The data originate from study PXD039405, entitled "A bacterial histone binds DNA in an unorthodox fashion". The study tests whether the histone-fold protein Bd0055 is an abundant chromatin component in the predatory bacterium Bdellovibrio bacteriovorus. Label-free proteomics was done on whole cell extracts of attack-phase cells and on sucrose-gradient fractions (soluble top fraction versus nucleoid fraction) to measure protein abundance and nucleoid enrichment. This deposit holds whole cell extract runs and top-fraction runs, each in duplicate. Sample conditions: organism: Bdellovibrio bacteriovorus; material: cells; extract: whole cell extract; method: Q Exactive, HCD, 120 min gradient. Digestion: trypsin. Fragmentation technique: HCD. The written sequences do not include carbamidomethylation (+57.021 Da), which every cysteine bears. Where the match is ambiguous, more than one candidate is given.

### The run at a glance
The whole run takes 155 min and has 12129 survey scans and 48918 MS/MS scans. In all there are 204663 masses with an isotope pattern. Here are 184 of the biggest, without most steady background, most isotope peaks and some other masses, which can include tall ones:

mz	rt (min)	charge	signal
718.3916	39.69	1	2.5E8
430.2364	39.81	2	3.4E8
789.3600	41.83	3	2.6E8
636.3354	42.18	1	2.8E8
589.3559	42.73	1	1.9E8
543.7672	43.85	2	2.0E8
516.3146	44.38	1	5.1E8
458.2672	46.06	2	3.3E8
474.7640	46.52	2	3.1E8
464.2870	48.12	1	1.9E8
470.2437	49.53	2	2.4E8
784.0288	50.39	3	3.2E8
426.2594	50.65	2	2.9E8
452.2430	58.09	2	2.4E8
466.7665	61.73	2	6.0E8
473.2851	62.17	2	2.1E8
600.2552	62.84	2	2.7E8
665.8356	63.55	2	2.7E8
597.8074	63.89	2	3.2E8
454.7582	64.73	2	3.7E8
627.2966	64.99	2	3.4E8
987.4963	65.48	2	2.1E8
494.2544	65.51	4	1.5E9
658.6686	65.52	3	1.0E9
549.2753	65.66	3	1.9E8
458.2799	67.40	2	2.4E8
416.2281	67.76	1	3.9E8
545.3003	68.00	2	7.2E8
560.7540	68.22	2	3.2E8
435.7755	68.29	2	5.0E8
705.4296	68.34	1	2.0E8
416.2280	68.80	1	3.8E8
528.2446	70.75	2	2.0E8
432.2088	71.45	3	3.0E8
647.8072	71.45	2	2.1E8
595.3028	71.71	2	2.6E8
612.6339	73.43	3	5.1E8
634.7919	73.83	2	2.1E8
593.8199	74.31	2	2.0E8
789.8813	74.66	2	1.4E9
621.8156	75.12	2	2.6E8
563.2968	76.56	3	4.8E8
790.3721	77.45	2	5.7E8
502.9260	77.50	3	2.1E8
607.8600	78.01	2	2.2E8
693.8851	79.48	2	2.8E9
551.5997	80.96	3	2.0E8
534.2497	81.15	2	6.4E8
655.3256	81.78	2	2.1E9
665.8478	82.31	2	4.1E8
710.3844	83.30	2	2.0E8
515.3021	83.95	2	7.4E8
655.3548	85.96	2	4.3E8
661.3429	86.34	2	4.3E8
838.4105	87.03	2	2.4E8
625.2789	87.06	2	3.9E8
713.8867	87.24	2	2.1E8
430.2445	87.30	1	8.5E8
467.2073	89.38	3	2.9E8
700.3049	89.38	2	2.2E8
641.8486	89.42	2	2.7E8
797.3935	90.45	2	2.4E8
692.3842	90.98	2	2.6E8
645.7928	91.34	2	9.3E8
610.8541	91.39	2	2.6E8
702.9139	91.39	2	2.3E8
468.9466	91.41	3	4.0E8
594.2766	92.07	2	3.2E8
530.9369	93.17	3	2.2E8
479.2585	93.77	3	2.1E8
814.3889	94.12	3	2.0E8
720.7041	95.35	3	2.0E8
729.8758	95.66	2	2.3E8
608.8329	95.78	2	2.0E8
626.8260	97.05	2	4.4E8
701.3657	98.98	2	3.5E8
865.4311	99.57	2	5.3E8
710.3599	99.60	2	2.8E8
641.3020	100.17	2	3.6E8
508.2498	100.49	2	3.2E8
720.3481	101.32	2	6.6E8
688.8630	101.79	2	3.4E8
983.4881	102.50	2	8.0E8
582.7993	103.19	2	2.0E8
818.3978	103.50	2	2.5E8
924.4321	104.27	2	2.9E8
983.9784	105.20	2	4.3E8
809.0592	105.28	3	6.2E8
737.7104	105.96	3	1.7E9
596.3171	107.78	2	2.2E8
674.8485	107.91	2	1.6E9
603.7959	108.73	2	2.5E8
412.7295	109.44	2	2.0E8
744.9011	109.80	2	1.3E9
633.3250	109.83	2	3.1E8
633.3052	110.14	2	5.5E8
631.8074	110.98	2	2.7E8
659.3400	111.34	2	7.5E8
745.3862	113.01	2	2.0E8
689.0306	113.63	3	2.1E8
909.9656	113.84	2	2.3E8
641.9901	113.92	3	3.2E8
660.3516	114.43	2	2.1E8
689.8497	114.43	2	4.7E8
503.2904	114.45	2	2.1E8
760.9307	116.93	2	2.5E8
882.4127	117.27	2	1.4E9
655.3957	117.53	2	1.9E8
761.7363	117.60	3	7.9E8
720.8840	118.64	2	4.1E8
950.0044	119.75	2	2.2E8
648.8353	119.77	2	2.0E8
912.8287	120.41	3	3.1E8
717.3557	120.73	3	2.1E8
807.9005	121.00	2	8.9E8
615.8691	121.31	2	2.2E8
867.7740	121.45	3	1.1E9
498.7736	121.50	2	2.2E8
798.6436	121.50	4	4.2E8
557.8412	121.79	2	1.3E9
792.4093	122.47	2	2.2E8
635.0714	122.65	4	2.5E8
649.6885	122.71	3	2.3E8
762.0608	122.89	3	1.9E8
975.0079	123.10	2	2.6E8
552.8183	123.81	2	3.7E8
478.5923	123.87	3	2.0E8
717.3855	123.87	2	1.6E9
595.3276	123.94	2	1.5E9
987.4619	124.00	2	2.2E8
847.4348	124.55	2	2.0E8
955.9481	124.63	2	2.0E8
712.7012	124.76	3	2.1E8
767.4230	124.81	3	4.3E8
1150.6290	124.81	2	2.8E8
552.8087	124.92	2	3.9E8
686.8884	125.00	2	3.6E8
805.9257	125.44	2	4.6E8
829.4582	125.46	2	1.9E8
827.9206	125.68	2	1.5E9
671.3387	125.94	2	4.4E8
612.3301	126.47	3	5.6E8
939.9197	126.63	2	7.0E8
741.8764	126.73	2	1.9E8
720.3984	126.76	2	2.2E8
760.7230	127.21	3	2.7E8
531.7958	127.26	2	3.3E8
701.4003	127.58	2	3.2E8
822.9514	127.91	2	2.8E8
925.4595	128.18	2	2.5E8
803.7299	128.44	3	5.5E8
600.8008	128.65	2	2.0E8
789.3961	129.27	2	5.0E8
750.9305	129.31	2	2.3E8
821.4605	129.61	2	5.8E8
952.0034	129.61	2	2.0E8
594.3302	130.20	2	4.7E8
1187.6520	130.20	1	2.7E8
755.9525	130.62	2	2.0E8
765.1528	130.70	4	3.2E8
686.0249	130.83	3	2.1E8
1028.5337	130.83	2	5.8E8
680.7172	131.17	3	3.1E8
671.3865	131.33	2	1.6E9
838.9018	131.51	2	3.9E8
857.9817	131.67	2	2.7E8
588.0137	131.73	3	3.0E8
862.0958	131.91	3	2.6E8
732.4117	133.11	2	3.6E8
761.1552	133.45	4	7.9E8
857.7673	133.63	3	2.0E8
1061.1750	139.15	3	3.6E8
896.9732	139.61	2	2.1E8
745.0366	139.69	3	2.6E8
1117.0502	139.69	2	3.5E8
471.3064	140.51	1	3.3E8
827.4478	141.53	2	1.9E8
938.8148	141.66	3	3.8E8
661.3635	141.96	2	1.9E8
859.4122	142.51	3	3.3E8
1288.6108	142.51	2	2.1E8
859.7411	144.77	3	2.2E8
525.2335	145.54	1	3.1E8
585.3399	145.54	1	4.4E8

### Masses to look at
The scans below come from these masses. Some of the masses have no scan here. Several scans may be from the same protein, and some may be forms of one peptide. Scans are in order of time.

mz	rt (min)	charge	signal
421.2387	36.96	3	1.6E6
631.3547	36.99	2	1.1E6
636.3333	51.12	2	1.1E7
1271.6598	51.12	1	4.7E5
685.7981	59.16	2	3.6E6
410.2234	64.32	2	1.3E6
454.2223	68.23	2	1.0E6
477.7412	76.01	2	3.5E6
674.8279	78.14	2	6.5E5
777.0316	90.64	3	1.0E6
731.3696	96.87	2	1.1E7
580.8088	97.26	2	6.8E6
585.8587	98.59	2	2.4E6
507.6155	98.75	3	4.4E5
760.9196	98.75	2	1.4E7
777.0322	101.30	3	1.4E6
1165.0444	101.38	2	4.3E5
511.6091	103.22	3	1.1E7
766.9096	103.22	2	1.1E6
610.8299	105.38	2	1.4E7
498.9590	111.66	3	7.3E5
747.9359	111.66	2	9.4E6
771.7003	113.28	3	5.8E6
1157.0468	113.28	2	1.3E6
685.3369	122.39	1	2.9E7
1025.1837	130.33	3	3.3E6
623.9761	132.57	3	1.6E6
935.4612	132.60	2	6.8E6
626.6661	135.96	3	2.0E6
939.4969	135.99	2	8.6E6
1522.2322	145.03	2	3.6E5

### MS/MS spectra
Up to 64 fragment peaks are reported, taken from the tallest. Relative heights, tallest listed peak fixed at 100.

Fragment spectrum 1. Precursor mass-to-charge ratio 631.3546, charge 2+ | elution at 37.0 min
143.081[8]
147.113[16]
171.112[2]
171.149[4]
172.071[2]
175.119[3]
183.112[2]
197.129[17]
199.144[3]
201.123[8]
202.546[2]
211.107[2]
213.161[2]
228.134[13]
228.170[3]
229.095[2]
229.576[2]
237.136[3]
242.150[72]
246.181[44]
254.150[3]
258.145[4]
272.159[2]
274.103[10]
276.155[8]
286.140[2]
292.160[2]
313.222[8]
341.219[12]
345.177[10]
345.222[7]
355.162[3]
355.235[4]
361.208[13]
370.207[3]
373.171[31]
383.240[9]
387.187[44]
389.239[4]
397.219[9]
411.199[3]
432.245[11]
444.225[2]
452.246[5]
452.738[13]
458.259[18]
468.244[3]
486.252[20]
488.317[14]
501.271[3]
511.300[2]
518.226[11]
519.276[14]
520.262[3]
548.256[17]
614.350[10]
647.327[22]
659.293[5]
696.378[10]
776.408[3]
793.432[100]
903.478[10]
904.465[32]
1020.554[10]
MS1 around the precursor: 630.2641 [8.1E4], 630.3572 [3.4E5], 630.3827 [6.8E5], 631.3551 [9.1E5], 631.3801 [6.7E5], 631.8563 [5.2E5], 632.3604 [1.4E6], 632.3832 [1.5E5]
Ions assigned: {"147.113": "y1", "246.181": "y2", "383.240": "y3", "511.300": "y4", "696.378": "y6", "793.432": "y7", "397.219": "y7 2+", "1020.554": "y9", "143.081": "b2", "242.150": "b3", "341.219": "b4", "228.170": "y2-H2O", "776.408": "y7-NH3", "904.465": "y8-NH3", "452.738": "y8-NH3 2+", "452.246": "b5-NH3", "313.222": "a4", "171.112": "internal AV", "171.149": "internal VV-CO", "199.144": "internal VV", "228.134": "internal VQ", "237.136": "internal HV", "411.199": "internal QPGQ", "548.256": "internal PGQQH", "647.327": "internal PGQQHV"}
Potential peptides: {"AAVVQPGQQHVK": "very high"}

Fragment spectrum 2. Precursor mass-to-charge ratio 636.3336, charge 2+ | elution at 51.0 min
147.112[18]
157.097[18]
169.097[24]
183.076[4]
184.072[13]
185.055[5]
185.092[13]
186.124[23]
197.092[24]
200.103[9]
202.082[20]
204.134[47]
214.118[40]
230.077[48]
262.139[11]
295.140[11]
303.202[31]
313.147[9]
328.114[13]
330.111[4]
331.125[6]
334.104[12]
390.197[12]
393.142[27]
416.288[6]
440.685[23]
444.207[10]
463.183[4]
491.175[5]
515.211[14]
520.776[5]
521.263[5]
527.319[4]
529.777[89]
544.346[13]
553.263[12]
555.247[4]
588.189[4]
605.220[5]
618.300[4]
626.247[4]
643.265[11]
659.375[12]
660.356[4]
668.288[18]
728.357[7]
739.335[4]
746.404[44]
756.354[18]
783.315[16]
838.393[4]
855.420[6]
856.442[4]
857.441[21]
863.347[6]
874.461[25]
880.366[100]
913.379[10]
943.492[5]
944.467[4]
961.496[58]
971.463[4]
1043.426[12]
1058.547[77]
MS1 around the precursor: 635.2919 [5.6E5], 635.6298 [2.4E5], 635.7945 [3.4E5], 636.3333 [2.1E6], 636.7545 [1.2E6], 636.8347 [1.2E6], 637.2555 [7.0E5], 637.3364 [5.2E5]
Ions assigned: {"147.112": "y1", "204.134": "y2", "303.202": "y3", "416.288": "y4", "544.346": "y5", "659.375": "y6", "746.404": "y7", "874.461": "y8", "961.496": "y9", "1058.547": "y10", "529.777": "y10 2+", "214.118": "b2", "527.319": "y5-NH3", "857.441": "y8-NH3", "943.492": "y9-H2O", "944.467": "y9-NH3", "520.776": "y10-H2O 2+", "521.263": "y10-NH3 2+", "197.092": "b2-NH3", "186.124": "a2", "157.097": "internal VG", "185.092": "internal PS", "331.125": "internal QSD", "444.207": "internal SDQI", "515.211": "internal PSQSD", "643.265": "internal PSQSDQ"}
Potential peptides: {"VNPSQSDQIVGK": "very high"}
Probably mixed in: NDYPDDYNEK (2+), giving b2 230.077, y3 390.197, b3 393.142, y4 553.263, b5 605.220, y5 668.288, y6 783.315, y7 880.366, y8 1043.426

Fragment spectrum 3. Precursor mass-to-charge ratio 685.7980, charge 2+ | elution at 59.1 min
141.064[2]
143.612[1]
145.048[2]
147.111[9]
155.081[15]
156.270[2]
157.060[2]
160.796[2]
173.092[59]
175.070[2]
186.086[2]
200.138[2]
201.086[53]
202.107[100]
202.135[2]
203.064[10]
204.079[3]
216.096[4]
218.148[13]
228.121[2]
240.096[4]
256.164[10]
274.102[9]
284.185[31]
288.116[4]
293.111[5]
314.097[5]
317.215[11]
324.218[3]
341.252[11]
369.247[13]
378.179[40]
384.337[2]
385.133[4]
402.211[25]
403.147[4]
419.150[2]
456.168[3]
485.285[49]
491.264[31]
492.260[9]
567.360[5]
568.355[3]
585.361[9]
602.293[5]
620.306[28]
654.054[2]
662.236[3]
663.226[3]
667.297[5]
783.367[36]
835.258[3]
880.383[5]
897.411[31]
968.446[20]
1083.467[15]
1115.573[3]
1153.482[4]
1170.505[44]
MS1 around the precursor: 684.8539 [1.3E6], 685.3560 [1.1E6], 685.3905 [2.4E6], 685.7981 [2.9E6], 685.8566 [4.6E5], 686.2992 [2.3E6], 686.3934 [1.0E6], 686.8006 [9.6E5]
Ions assigned: {"147.111": "y1", "218.148": "y2", "378.179": "y3", "491.264": "y4", "620.306": "y5", "783.367": "y6", "897.411": "y7", "968.446": "y8", "1083.467": "y9", "1170.505": "y10", "201.086": "b2", "288.116": "b3", "403.147": "b4", "200.138": "y2-H2O", "602.293": "y5-H2O", "880.383": "y7-NH3", "1153.482": "y10-NH3", "385.133": "b4-H2O", "456.168": "b5-H2O", "173.092": "a2", "175.070": "internal SD-CO", "186.086": "internal AN", "203.064": "internal SD", "274.102": "internal SDA", "293.111": "internal YE"}
Potential peptides: {"AESDANYELCAK": "very high"}

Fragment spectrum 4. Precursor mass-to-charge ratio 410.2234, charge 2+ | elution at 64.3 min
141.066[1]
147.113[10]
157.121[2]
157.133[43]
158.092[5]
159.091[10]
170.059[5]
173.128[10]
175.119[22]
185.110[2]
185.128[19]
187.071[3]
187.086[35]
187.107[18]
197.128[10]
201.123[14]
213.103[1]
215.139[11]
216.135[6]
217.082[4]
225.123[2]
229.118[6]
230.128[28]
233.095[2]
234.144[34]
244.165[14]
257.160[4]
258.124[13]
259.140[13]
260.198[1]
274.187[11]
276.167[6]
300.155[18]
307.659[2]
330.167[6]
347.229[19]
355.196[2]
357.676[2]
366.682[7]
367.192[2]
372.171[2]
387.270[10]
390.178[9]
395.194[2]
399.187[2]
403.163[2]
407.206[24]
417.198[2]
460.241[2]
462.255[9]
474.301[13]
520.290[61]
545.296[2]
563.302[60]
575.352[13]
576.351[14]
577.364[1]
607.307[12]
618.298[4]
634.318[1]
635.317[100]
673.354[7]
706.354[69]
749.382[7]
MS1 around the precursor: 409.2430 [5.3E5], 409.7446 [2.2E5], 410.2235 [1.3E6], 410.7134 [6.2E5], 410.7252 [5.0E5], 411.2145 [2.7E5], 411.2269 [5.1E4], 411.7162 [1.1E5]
Ions assigned: {"175.119": "y1", "276.167": "y2", "407.206": "y3", "520.290": "y4", "635.317": "y5", "706.354": "y6", "185.128": "b2", "300.155": "b3", "158.092": "y1-NH3", "259.140": "y2-NH3", "390.178": "y3-NH3", "157.133": "a2", "187.071": "internal AD", "201.123": "internal DI-CO", "229.118": "internal DI", "233.095": "internal MT"}
Potential peptides: {"LADIMTR": "very high"}
Probably mixed in: AWTDISK (2+), giving y1 147.113, y2 234.144, b2 258.124, y3 347.229, y4 462.255, y5 563.302, y6 749.382

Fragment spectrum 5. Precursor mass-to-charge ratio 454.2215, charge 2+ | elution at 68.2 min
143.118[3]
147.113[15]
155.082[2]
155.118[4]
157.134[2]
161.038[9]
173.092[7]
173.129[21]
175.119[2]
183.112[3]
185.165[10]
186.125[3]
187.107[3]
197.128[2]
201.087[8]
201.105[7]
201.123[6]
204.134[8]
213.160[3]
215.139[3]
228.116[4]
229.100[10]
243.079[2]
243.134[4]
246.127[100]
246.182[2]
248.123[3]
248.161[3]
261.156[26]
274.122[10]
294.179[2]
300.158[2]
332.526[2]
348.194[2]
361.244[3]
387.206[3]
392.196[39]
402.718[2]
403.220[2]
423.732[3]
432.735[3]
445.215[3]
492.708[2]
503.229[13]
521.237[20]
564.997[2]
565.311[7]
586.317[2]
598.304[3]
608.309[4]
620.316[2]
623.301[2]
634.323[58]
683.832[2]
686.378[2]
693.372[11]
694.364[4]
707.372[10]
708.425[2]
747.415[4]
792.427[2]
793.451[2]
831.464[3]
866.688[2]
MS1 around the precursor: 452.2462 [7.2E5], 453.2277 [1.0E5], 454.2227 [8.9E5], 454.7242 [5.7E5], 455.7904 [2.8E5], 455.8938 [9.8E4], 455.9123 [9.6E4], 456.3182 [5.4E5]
Ions assigned: {"147.113": "y1", "204.134": "y2", "261.156": "y3", "392.196": "y4", "521.237": "y5", "634.323": "y6", "274.122": "b2", "387.206": "b3", "186.125": "y2-H2O", "187.107": "y2-NH3", "503.229": "y5-H2O", "246.127": "a2", "445.215": "parent-H2O 2+", "215.139": "internal IE-CO", "243.134": "internal IE"}
Potential peptides: {"CIIEMGGK": "very high"}

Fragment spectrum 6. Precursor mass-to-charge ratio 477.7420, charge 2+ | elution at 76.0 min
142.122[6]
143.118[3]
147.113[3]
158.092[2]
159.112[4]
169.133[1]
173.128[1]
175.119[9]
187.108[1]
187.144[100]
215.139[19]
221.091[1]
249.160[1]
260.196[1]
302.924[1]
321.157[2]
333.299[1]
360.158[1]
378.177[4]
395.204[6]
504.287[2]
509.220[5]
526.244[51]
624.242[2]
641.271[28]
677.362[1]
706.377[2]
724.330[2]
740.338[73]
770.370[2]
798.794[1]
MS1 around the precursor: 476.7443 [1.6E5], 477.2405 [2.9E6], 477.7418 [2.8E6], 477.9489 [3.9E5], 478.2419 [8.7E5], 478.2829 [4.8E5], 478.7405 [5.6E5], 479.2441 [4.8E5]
Ions assigned: {"175.119": "y1", "395.204": "y3", "526.244": "y4", "641.271": "y5", "740.338": "y6", "215.139": "b2", "158.092": "y1-NH3", "321.157": "y2-NH3", "378.177": "y3-NH3", "509.220": "y4-NH3", "624.242": "y5-NH3", "187.144": "a2", "221.091": "internal GY"}
Potential peptides: {"TIVDMGYR": "high"}

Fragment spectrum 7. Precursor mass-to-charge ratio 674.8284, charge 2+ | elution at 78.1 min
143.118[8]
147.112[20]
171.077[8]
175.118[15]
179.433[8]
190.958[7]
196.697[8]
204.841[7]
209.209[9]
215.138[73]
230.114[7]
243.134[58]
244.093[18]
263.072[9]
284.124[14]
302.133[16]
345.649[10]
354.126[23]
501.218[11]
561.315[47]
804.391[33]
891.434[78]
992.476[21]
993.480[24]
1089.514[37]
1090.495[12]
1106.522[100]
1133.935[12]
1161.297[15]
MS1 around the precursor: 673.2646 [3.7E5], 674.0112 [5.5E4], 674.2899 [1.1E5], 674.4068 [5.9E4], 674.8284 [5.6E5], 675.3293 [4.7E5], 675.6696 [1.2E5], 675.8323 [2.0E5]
Ions assigned: {"175.118": "y1", "561.315": "y4", "804.391": "y6", "891.434": "y7", "992.476": "y8", "1106.522": "y9", "243.134": "b2", "1089.514": "y9-NH3", "215.138": "a2", "244.093": "internal EN", "993.480": "y8 iso1"}
Potential peptides: {"LENTSNESWLR": "very high"}

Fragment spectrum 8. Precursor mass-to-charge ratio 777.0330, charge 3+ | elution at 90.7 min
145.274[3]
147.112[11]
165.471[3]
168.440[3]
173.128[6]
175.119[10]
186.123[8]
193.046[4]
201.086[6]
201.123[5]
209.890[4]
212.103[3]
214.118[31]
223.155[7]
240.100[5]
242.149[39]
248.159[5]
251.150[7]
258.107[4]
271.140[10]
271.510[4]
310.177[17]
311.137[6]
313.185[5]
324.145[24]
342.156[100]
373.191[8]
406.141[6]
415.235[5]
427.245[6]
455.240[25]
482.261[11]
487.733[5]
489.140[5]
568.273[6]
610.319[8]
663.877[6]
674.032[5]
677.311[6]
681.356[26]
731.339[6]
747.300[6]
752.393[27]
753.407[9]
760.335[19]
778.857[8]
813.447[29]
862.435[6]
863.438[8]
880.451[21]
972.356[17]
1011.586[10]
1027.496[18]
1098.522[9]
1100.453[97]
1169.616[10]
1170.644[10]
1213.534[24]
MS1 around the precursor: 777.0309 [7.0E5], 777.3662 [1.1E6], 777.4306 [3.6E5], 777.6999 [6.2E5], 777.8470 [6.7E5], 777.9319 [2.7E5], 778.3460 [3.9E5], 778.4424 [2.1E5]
Ions assigned: {"147.112": "y1", "310.177": "y2", "482.261": "y4", "610.319": "y5", "681.356": "y6", "752.393": "y7", "880.451": "y8", "1027.496": "y9", "1098.522": "y10", "242.149": "b2", "373.191": "b3", "862.435": "y8-H2O", "271.140": "internal QAA"}
Potential peptides: {"IQMATTEQAEQAM[+15.9949]QAAQTAYK": "very high"}

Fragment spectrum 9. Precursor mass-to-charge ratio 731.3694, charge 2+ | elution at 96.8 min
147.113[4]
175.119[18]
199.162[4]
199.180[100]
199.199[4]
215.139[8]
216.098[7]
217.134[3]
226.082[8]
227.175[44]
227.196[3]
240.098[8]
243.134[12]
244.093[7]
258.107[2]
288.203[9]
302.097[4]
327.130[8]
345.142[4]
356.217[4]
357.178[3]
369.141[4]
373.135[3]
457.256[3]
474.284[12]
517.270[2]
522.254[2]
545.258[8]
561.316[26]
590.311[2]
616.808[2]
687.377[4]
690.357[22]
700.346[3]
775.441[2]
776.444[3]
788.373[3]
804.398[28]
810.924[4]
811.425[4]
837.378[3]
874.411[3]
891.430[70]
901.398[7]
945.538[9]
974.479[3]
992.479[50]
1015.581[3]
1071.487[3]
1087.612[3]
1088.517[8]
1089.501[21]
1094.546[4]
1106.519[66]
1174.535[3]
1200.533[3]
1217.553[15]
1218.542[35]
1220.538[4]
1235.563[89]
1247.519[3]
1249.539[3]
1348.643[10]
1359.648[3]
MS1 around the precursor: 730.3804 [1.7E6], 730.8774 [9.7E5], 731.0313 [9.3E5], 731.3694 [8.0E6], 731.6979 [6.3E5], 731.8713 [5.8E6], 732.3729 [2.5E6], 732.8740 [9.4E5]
Against scan 7, this peptide measures about 113.08 Da heavier. Recurring here: scan 7's y1, y4, y6, y7, y8 and y9. Shifted by that mass: scan 7's b2 to 356.217 (b3 here).
Ions assigned: {"175.119": "y1", "288.203": "y2", "474.284": "y3", "561.316": "y4", "690.357": "y5", "804.398": "y6", "891.430": "y7", "992.479": "y8", "1106.519": "y9", "1235.563": "y10", "1348.643": "y11", "227.175": "b2", "356.217": "b3", "1174.535": "b10", "457.256": "y3-NH3", "874.411": "y7-NH3", "1088.517": "y9-H2O", "1089.501": "y9-NH3", "1217.553": "y10-H2O", "1218.542": "y10-NH3", "199.180": "a2", "215.139": "internal LE-CO", "216.098": "internal NT", "226.082": "internal EN-H2O", "243.134": "internal LE", "244.093": "internal EN", "327.130": "internal ENT-H2O", "345.142": "internal ENT", "357.178": "internal LEN"}
Potential peptides: {"LLENTSNESWLR": "very high"}
Probably mixed in: AADDAAGLAISENLK (2+), giving y1 147.113, b3 258.107, b4 373.135, y5 590.311, y10 1015.581

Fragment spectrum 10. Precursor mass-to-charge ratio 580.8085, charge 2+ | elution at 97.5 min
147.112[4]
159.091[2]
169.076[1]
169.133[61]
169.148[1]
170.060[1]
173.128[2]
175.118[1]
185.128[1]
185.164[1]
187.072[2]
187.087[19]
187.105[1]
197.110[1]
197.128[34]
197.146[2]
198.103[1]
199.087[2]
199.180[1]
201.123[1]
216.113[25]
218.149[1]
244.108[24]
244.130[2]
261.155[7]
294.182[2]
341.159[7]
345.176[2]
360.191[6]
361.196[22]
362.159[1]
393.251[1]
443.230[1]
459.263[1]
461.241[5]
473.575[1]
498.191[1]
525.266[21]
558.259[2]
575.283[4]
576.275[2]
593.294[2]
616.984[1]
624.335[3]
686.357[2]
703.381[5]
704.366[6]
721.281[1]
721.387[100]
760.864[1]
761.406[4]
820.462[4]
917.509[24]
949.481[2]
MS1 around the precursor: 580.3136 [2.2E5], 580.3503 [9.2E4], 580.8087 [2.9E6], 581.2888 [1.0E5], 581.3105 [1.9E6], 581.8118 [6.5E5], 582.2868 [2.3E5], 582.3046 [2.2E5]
Ions assigned: {"147.112": "y1", "261.155": "y2", "525.266": "y4", "624.335": "y5", "721.387": "y6", "361.196": "y6 2+", "820.462": "y7", "917.509": "y8", "459.263": "y8 2+", "244.108": "b2", "341.159": "b3", "244.130": "y2-NH3", "345.176": "y3-NH3", "703.381": "y6-H2O", "704.366": "y6-NH3", "216.113": "a2", "169.133": "internal PV-CO", "197.128": "internal PV", "294.182": "internal PVP", "360.191": "internal PVY", "393.251": "internal PVPV", "461.241": "internal PVYT", "575.283": "internal PVYTN", "159.091": "imm W"}
Potential peptides: {"GWPVPVYTNK": "very high"}

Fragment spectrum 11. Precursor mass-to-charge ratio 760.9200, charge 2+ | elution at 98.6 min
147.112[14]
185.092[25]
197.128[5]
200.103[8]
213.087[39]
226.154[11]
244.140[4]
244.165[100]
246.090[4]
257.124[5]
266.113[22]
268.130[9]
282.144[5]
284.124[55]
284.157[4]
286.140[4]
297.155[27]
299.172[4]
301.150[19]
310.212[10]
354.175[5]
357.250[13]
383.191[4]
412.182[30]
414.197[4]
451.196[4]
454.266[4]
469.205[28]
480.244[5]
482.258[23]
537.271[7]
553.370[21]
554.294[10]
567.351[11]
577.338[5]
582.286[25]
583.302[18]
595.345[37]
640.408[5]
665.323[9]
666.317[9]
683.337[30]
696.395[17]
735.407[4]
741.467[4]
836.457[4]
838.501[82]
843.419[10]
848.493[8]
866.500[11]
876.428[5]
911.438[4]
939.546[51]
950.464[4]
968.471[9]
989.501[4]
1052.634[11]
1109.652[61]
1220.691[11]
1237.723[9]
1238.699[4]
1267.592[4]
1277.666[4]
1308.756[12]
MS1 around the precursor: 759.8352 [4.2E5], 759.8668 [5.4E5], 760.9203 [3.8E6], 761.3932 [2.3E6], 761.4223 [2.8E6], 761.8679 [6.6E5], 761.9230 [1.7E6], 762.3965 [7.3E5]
Ions assigned: {"147.112": "y1", "244.165": "y2", "357.250": "y3", "553.370": "y5", "640.408": "y6", "838.501": "y8", "939.546": "y9", "1052.634": "y10", "1109.652": "y11", "1237.723": "y12", "1308.756": "y13", "213.087": "b2", "284.124": "b3", "412.182": "b4", "469.205": "b5", "582.286": "b6", "683.337": "b7", "968.471": "b10", "1277.666": "b13", "226.154": "y2-H2O", "1220.691": "y12-NH3", "266.113": "b3-H2O", "451.196": "b5-H2O", "665.323": "b7-H2O", "666.317": "b7-NH3", "950.464": "b10-H2O", "185.092": "a2", "554.294": "a6", "197.128": "internal PV", "200.103": "internal AQ", "257.124": "internal AQG", "268.130": "internal PTS-H2O", "286.140": "internal PTS", "297.155": "internal PAQ", "299.172": "internal QGL", "310.212": "internal PVI", "354.175": "internal PAQG", "383.191": "internal PTSP", "482.258": "internal PTSPV", "595.345": "internal PTSPVI"}
Potential peptides: {"DPAQGLTPTSPVIPK": "very high"}

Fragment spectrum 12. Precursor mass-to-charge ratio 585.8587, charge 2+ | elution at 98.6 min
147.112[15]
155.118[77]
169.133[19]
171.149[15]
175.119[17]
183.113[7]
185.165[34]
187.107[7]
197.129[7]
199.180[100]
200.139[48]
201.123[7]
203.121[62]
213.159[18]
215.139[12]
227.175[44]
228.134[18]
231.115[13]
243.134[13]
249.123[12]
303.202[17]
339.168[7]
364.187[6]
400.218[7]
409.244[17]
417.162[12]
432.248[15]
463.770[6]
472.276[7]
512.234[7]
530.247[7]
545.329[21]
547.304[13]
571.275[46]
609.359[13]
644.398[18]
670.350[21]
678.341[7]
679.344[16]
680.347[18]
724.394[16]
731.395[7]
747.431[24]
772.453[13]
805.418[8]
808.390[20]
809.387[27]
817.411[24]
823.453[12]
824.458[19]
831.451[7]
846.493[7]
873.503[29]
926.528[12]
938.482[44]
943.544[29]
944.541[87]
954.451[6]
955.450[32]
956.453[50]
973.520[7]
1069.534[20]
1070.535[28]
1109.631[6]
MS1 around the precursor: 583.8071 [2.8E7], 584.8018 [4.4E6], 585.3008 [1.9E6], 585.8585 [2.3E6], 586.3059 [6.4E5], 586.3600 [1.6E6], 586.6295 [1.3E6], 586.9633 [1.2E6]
Ions assigned: {"147.112": "y1", "303.202": "y3", "432.248": "y4", "545.329": "y5", "644.398": "y6", "772.453": "y7", "873.503": "y8", "944.541": "y9", "227.175": "b2", "187.107": "y2-NH3", "926.528": "y9-H2O", "463.770": "y9-H2O 2+", "609.359": "b6-NH3", "199.180": "a2", "400.218": "internal ATQV"}
Potential peptides: {"LIATQVLEVGK": "very high"}

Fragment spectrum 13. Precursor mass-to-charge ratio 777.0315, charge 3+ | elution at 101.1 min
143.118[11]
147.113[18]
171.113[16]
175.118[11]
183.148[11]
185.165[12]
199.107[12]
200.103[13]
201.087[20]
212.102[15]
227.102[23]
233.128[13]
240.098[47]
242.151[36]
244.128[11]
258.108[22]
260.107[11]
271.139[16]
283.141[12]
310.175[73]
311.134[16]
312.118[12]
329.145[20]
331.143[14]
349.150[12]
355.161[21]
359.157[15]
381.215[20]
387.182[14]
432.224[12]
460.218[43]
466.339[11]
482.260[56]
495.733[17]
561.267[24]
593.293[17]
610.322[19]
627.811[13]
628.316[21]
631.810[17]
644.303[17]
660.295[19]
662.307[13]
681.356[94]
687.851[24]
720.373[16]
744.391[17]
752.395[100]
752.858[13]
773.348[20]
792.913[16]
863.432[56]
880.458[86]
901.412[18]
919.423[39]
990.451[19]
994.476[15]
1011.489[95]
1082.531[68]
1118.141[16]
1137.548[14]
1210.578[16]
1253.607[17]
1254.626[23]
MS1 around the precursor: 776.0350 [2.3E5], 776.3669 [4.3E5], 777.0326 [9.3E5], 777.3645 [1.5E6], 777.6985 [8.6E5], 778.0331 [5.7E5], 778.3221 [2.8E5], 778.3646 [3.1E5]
The same precursor as scan 8, but 10 min later. A modification may sit on another residue here, which would move the fragments between the two sites. Shared peaks include that scan's b2, y1, y2, y4, y5, y6, y7 and y8.
Ions assigned: {"147.113": "y1", "310.175": "y2", "381.215": "y3", "482.260": "y4", "610.322": "y5", "681.356": "y6", "752.395": "y7", "880.458": "y8", "1011.489": "y9", "1082.531": "y10", "1210.578": "y11", "242.151": "b2", "460.218": "b4", "561.267": "b5", "662.307": "b6", "919.423": "b8", "990.451": "b9", "593.293": "y5-NH3", "863.432": "y8-NH3", "432.224": "y8-NH3 2+", "994.476": "y9-NH3", "644.303": "b6-H2O", "773.348": "b7-H2O", "901.412": "b8-H2O", "200.103": "internal QA", "201.087": "internal AE", "240.098": "internal EQ-H2O", "258.108": "internal EQ", "260.107": "internal MQ", "271.139": "internal QAA", "311.134": "internal EQA-H2O", "329.145": "internal EQA", "331.143": "internal QAM", "359.157": "internal TEQ"}
Potential peptides: {"IQM[+15.9949]ATTEQAEQAMQAAQTAYK": "very high"}

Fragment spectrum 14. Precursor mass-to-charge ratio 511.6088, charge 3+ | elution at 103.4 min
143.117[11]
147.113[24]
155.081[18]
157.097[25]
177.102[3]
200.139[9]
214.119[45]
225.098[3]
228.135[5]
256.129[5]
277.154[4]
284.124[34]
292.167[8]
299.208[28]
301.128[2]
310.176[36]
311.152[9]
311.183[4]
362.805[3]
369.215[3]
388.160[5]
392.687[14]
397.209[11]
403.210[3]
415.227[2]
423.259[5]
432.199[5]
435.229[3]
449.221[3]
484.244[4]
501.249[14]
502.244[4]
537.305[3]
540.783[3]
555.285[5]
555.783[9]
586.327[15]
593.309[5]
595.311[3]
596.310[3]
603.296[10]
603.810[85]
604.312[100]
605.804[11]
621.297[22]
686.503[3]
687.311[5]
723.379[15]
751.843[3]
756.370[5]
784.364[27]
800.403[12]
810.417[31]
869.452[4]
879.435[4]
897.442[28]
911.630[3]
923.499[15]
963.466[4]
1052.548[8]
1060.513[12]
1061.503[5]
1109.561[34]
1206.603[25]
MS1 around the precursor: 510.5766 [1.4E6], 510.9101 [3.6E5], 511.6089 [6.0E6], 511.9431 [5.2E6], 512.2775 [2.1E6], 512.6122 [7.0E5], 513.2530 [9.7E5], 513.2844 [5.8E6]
Ions assigned: {"147.113": "y1", "310.176": "y2", "423.259": "y3", "586.327": "y4", "723.379": "y5", "810.417": "y6", "923.499": "y7", "1052.548": "y8", "1109.561": "y9", "555.285": "y9 2+", "603.810": "y10 2+", "157.097": "b2", "214.119": "b3", "555.783": "b11 2+", "292.167": "y2-H2O", "155.081": "internal PG", "225.098": "internal SH", "228.135": "internal GGL", "277.154": "internal YI", "284.124": "internal PGE", "301.128": "internal HY", "388.160": "internal SHY", "397.209": "internal LPGE", "484.244": "internal PGELS", "501.249": "internal LSHY", "621.297": "internal PGELSH", "604.312": "y10 2+ iso1"}
Potential peptides: {"VGGLPGELSHYIYK": "very high"}

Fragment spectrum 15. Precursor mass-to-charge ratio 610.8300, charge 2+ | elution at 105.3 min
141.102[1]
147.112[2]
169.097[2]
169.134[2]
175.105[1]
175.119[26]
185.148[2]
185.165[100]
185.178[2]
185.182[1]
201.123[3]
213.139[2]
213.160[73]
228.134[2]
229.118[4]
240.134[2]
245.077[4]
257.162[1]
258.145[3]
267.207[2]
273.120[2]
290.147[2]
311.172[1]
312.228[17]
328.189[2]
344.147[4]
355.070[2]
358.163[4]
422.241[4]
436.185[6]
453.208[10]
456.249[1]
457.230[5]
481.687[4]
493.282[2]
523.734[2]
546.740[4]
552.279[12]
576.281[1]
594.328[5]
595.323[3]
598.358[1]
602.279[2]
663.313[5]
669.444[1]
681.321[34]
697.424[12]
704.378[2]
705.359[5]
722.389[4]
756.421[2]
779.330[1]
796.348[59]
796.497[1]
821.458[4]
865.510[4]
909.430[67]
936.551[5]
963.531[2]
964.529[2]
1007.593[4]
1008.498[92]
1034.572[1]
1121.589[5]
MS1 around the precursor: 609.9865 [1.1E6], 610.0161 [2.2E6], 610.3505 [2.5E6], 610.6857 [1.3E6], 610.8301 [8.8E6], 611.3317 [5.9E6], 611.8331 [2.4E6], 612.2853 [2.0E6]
Ions assigned: {"175.119": "y1", "290.147": "y2", "453.208": "y3", "552.279": "y4", "681.321": "y5", "796.348": "y6", "909.430": "y7", "1008.498": "y8", "1121.589": "y9", "213.160": "b2", "312.228": "b3", "273.120": "y2-NH3", "436.185": "y3-NH3", "663.313": "y5-H2O", "185.165": "a2", "201.123": "internal LD-CO", "229.118": "internal LD", "245.077": "internal DE", "328.189": "internal VLD", "344.147": "internal DEV", "358.163": "internal LDE", "457.230": "internal VLDE"}
Potential peptides: {"VIVLDEVYDR": "very high"}

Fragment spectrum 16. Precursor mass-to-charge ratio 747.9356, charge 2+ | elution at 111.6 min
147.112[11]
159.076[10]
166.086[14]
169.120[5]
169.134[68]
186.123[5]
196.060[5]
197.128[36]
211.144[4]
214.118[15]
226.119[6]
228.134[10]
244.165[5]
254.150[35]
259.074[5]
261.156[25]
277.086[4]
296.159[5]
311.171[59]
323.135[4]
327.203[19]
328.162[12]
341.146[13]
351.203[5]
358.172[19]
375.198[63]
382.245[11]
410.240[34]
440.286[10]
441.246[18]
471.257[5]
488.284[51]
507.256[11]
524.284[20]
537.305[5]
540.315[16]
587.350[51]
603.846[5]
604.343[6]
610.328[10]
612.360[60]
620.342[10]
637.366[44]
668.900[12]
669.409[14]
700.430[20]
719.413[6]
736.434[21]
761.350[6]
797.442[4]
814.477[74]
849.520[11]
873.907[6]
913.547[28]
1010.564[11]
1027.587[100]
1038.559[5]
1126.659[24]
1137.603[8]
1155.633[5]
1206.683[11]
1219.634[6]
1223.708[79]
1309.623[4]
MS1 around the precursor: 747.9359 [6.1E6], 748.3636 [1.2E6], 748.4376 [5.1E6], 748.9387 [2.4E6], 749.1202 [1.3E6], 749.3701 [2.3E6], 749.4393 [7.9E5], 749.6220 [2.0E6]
Ions assigned: {"147.112": "y1", "261.156": "y2", "375.198": "y3", "488.284": "y4", "587.350": "y5", "700.430": "y6", "814.477": "y7", "913.547": "y8", "1027.587": "y9", "1126.659": "y10", "1223.708": "y11", "612.360": "y11 2+", "668.900": "y12 2+", "159.076": "b2", "358.172": "y3-NH3", "471.257": "y4-NH3", "1010.564": "y9-NH3", "1206.683": "y11-NH3", "603.846": "y11-NH3 2+", "254.150": "b3-H2O", "351.203": "b4-H2O", "244.165": "a3", "169.134": "internal PV-CO", "186.123": "internal VN-CO", "197.128": "internal PV", "211.144": "internal LP", "214.118": "internal VN", "228.134": "internal NI", "311.171": "internal PVN", "327.203": "internal VNI", "328.162": "internal NVN", "410.240": "internal PVNV", "440.286": "internal NIVI", "441.246": "internal NVNI", "524.284": "internal PVNVN", "637.366": "internal PVNVNI", "604.343": "y11-NH3 2+ iso1"}
Potential peptides: {"ASLPVNVNIVINNK": "very high"}

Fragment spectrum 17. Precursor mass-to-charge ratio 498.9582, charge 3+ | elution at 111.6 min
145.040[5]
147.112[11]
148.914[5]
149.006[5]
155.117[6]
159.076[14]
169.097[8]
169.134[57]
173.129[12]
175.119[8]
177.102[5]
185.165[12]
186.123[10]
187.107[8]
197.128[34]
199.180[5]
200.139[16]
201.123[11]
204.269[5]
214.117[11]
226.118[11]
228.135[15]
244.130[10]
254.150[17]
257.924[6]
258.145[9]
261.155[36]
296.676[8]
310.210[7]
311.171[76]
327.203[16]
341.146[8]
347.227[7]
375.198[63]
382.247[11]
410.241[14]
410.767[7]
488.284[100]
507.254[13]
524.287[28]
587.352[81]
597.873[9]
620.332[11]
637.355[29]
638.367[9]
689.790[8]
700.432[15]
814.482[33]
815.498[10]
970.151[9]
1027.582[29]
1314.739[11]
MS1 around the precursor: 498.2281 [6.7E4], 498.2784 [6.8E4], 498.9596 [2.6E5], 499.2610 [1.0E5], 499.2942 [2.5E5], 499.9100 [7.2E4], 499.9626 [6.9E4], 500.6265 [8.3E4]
Same neutral mass as scan 16, in a different charge state and at about the same time. The peaks in common include that scan's y1, y2, y3, y4, y5, y6, y7 and y9.
Ions assigned: {"147.112": "y1", "261.155": "y2", "375.198": "y3", "488.284": "y4", "587.352": "y5", "700.432": "y6", "814.482": "y7", "1027.582": "y9", "159.076": "b2", "244.130": "y2-NH3", "254.150": "b3-H2O", "169.134": "internal PV-CO", "173.129": "internal SL-CO", "186.123": "internal VN-CO", "197.128": "internal PV", "200.139": "internal NI-CO", "201.123": "internal SL", "214.117": "internal VN", "228.135": "internal NI", "310.210": "internal LPV", "311.171": "internal PVN", "327.203": "internal VNI", "410.241": "internal PVNV"}
Potential peptides: {"ASLPVNVNIVINNK": "very high"}

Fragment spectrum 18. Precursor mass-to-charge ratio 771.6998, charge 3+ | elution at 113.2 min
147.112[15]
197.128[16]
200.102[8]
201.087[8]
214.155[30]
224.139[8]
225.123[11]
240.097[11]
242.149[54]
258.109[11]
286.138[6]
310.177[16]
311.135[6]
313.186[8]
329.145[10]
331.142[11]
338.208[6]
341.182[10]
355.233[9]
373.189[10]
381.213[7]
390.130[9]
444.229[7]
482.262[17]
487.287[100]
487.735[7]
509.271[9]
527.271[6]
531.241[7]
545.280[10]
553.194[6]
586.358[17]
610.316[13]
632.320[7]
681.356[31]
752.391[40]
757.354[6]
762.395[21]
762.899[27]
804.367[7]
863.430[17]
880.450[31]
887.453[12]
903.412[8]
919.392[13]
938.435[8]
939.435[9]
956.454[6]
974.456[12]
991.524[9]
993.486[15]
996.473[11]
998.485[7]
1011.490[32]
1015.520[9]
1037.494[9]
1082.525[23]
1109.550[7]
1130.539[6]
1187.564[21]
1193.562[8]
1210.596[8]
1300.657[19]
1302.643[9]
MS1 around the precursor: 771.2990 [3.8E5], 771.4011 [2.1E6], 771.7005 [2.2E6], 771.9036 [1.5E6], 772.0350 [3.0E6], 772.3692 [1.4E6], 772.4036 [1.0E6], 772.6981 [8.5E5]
Against scan 13, this peptide measures about 16.00 Da lighter. Shared peaks include that scan's y4, y5, y6, y7, y8, y9, y10 and y11. Moved by the same mass: scan 13's b4 to 444.229, b5 to 545.280, b8 to 903.412, b9 to 974.456.
Ions assigned: {"147.112": "y1", "310.177": "y2", "381.213": "y3", "482.262": "y4", "610.316": "y5", "681.356": "y6", "341.182": "y6 2+", "752.391": "y7", "880.450": "y8", "1011.490": "y9", "1082.525": "y10", "1210.596": "y11", "242.149": "b2", "373.189": "b3", "444.229": "b4", "545.280": "b5", "903.412": "b8", "974.456": "b9", "863.430": "y8-NH3", "993.486": "y9-H2O", "1193.562": "y11-NH3", "224.139": "b2-H2O", "225.123": "b2-NH3", "527.271": "b5-H2O", "757.354": "b7-H2O", "956.454": "b9-H2O", "214.155": "a2", "200.102": "internal QA", "201.087": "internal AE", "240.097": "internal EQ-H2O", "258.109": "internal EQ", "311.135": "internal EQA-H2O", "329.145": "internal EQA", "331.142": "internal QMA"}
Potential peptides: {"IQMATTEQAEQAMQAAQTAYK": "very high"}

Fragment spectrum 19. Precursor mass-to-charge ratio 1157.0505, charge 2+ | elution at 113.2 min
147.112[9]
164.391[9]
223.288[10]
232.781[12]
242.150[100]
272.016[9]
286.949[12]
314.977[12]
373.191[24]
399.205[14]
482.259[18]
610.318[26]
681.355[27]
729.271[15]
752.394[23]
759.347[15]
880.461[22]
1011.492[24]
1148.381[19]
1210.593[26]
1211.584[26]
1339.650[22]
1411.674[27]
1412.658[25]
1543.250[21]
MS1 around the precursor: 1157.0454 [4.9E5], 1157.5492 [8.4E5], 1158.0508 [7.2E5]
Same neutral mass as scan 18, in a different charge state and at about the same time. The peaks in common include that scan's y1, y4, y5, y6, y7, y8, y9 and y11.
Ions assigned: {"147.112": "y1", "482.259": "y4", "610.318": "y5", "681.355": "y6", "752.394": "y7", "880.461": "y8", "1011.492": "y9", "1210.593": "y11", "1339.650": "y12", "242.150": "b2", "373.191": "b3"}
Potential peptides: {"IQMATTEQAEQAMQAAQTAYK": "very high"}

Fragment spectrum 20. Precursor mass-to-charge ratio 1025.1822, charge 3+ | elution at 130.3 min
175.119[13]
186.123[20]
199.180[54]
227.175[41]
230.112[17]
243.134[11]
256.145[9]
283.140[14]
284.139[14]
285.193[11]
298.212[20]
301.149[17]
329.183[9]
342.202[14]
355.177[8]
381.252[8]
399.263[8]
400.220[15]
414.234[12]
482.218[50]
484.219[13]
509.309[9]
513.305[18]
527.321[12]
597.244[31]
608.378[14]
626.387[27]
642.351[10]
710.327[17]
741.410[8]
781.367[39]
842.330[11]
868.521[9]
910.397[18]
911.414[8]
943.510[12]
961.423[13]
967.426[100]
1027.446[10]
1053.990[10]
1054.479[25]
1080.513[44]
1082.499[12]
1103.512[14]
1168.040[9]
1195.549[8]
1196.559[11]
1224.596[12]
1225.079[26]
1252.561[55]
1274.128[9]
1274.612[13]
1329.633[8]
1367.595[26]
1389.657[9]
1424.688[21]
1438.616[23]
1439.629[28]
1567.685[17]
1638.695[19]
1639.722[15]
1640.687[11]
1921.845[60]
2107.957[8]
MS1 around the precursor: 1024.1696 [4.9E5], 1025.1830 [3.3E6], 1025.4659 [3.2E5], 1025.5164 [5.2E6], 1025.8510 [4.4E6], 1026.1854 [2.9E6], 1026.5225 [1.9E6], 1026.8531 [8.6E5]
Ions assigned: {"175.119": "y1", "482.218": "y3", "597.244": "y4", "710.327": "y5", "781.367": "y6", "910.397": "y7", "967.426": "y8", "484.219": "y8 2+", "1080.513": "y9", "1195.549": "y10", "1252.561": "y11", "1367.595": "y12", "1438.616": "y13", "1567.685": "y14", "1638.695": "y15", "1921.845": "y17", "961.423": "y17 2+", "1053.990": "y19 2+", "1103.512": "y20 2+", "1168.040": "y21 2+", "1224.596": "y22 2+", "1274.128": "y23 2+", "227.175": "b2", "298.212": "b3", "399.263": "b4", "527.321": "b5", "626.387": "b6", "868.521": "b8", "1329.633": "y24-NH3 2+", "381.252": "b4-H2O", "509.309": "b5-H2O", "608.378": "b6-H2O", "199.180": "a2", "186.123": "internal GK", "230.112": "internal TQ", "243.134": "internal LE", "256.145": "internal PW-CO", "283.140": "internal ATQ-H2O", "284.139": "internal PW", "285.193": "internal VGK", "301.149": "internal ATQ", "329.183": "internal TQV", "342.202": "internal VLE", "355.177": "internal PWA", "400.220": "internal ATQV", "414.234": "internal IATQ", "1196.559": "y10 iso1", "1439.629": "y13 iso1"}
Potential peptides: {"LIATQVLEVGKPWAEADGDIGEAIDFCR": "very high"}

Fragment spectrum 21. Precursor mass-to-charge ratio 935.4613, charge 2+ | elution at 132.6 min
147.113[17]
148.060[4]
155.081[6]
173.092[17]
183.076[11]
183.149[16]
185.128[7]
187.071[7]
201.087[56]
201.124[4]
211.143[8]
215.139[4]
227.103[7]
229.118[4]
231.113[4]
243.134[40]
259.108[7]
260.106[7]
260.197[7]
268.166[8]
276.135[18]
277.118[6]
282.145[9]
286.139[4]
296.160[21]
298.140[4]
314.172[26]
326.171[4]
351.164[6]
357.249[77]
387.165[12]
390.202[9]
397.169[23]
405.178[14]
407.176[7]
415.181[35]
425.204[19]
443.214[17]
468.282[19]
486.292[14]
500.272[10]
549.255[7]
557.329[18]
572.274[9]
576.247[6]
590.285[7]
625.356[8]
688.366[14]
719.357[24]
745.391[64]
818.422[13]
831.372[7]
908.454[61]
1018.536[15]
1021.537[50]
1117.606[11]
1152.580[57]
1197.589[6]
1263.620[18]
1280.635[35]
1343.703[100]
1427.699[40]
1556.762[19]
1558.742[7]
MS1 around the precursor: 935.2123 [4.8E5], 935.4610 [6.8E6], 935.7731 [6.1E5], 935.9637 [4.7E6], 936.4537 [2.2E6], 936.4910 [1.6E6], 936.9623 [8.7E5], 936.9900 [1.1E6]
Ions assigned: {"147.113": "y1", "260.197": "y2", "357.249": "y3", "486.292": "y4", "557.329": "y5", "688.366": "y6", "745.391": "y7", "908.454": "y8", "1021.537": "y9", "1152.580": "y10", "1280.635": "y11", "1427.699": "y12", "201.087": "b2", "314.172": "b3", "443.214": "b4", "590.285": "b5", "468.282": "y4-H2O", "1263.620": "y11-NH3", "183.076": "b2-H2O", "296.160": "b3-H2O", "425.204": "b4-H2O", "572.274": "b5-H2O", "831.372": "b7-H2O", "173.092": "a2", "183.149": "internal PI-CO", "185.128": "internal AL", "211.143": "internal PI", "215.139": "internal LE-CO", "227.103": "internal EP", "243.134": "internal LE", "259.108": "internal EF-H2O", "260.106": "internal QM", "276.135": "internal FQ", "277.118": "internal EF", "298.140": "internal AEP", "387.165": "internal EFQ-H2O", "390.202": "internal LEF", "405.178": "internal EFQ", "407.176": "internal FQM"}
Potential peptides: {"EALEFQMLYGMAEPIK": "very high"}

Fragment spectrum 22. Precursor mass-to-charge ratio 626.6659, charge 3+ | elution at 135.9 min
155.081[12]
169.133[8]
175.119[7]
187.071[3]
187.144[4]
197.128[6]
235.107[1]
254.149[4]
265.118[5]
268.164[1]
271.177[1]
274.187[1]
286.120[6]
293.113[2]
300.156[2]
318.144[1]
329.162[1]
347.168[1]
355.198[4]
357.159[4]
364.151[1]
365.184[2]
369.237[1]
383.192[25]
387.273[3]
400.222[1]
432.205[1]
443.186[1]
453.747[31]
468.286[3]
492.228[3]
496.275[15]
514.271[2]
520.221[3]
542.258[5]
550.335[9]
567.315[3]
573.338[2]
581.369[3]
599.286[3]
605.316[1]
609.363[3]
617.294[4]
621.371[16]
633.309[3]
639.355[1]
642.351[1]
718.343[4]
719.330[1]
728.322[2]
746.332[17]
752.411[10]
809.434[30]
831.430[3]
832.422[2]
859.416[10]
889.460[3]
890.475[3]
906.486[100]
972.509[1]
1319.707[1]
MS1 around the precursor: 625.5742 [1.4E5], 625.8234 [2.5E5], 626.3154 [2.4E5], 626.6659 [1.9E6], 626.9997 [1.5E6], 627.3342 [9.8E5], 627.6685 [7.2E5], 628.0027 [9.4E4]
Ions assigned: {"175.119": "y1", "274.187": "y2", "387.273": "y3", "550.335": "y4", "621.371": "y5", "752.411": "y6", "809.434": "y7", "906.486": "y8", "453.747": "y8 2+", "293.113": "b2", "364.151": "b3", "617.294": "b6", "746.332": "b7", "859.416": "b8", "972.509": "b9", "889.460": "y8-NH3", "542.258": "b5-H2O", "599.286": "b6-H2O", "728.322": "b7-H2O", "265.118": "a2", "718.343": "a7", "831.430": "a8", "155.081": "internal PG", "169.133": "internal PV-CO", "187.071": "internal GE", "197.128": "internal PV", "235.107": "internal YA", "254.149": "internal PVG", "268.164": "internal APV", "286.120": "internal PGM", "300.156": "internal GEL", "357.159": "internal PGMA", "383.192": "internal PVGE", "496.275": "internal PVGEL", "520.221": "internal PGMAY", "609.363": "internal PVGELI", "633.309": "internal PGMAYL"}
Potential peptides: {"EYAPVGELIPGMAYLVR": "very high"}

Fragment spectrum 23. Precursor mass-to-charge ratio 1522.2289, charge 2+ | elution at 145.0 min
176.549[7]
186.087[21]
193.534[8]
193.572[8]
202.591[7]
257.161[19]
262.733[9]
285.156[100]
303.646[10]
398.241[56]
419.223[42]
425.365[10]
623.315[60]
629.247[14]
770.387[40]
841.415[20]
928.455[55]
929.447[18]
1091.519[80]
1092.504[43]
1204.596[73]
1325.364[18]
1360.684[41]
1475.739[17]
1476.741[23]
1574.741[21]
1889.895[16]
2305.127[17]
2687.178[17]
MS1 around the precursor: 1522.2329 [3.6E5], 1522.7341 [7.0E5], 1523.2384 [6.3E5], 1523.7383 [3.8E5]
Ions assigned: {"419.223": "y4", "623.315": "y6", "770.387": "y7", "841.415": "y8", "928.455": "y9", "1091.519": "y10", "1204.596": "y11", "1360.684": "y13", "1475.739": "y14", "1889.895": "y18", "186.087": "b2", "285.156": "b3", "398.241": "b4", "257.161": "a3", "1476.741": "y14 iso1"}
Potential peptides: {"NAVIIDNDADLDEAVDGVLYSAFGFSGQK": "low", "NAVIIDNDADLDEAVDGVIYSAFGFSGQK": "low"}

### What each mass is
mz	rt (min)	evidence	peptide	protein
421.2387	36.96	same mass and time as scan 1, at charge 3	AAVVQPGQQHVK	putA
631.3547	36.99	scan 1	AAVVQPGQQHVK	putA
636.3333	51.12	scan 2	VNPSQSDQIVGK	putA
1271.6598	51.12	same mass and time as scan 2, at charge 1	VNPSQSDQIVGK	putA
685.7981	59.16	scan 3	AESDANYELCAK	putA
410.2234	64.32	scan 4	LADIMTR	putA
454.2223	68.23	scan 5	CIIEMGGK	putA
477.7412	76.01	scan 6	TIVDMGYR	putA
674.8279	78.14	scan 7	LENTSNESWLR	putA
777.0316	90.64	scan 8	IQMATTEQAEQAM[+15.9949]QAAQTAYK	putA
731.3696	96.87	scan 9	LLENTSNESWLR	putA
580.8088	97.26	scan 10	GWPVPVYTNK	putA
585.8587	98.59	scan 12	LIATQVLEVGK	putA
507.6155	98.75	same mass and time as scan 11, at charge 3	DPAQGLTPTSPVIPK	putA
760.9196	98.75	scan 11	DPAQGLTPTSPVIPK	putA
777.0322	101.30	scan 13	IQM[+15.9949]ATTEQAEQAMQAAQTAYK	putA
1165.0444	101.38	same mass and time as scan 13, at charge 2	IQM[+15.9949]ATTEQAEQAMQAAQTAYK	putA
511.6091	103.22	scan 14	VGGLPGELSHYIYK	putA
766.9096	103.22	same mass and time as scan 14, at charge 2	VGGLPGELSHYIYK	putA
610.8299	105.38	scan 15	VIVLDEVYDR	putA
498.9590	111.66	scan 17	ASLPVNVNIVINNK	putA
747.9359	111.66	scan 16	ASLPVNVNIVINNK	putA
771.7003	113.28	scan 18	IQMATTEQAEQAMQAAQTAYK	putA
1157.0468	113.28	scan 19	IQMATTEQAEQAMQAAQTAYK	putA
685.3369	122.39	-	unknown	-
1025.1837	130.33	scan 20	LIATQVLEVGKPWAEADGDIGEAIDFCR	putA
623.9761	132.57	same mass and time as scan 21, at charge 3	EALEFQMLYGMAEPIK	putA
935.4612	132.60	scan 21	EALEFQMLYGMAEPIK	putA
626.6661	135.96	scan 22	EYAPVGELIPGMAYLVR	putA
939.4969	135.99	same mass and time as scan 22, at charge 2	EYAPVGELIPGMAYLVR	putA
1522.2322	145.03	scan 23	NAVIIDNDADLDEAVDGVLYSAFGFSGQK (I or L uncertain)	putA

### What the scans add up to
- Scans 1, 2, 3, 4, 5, 6, 7, 8, 9, 10, 11, 12, 13, 14, 15, 16, 17, 18, 19, 20, 21, 22 and 23: 19 peptides of L-glutamate gamma-semialdehyde dehydrogenase (putA, Q6MNK1). These scans cover residues 316-337, 373-388, 390-397, 400-416, 418-429, 444-458, 489-502, 513-545, 562-568, 573-600, 615-628, 728-739, 741-777 and 784-793 of its 982 residues.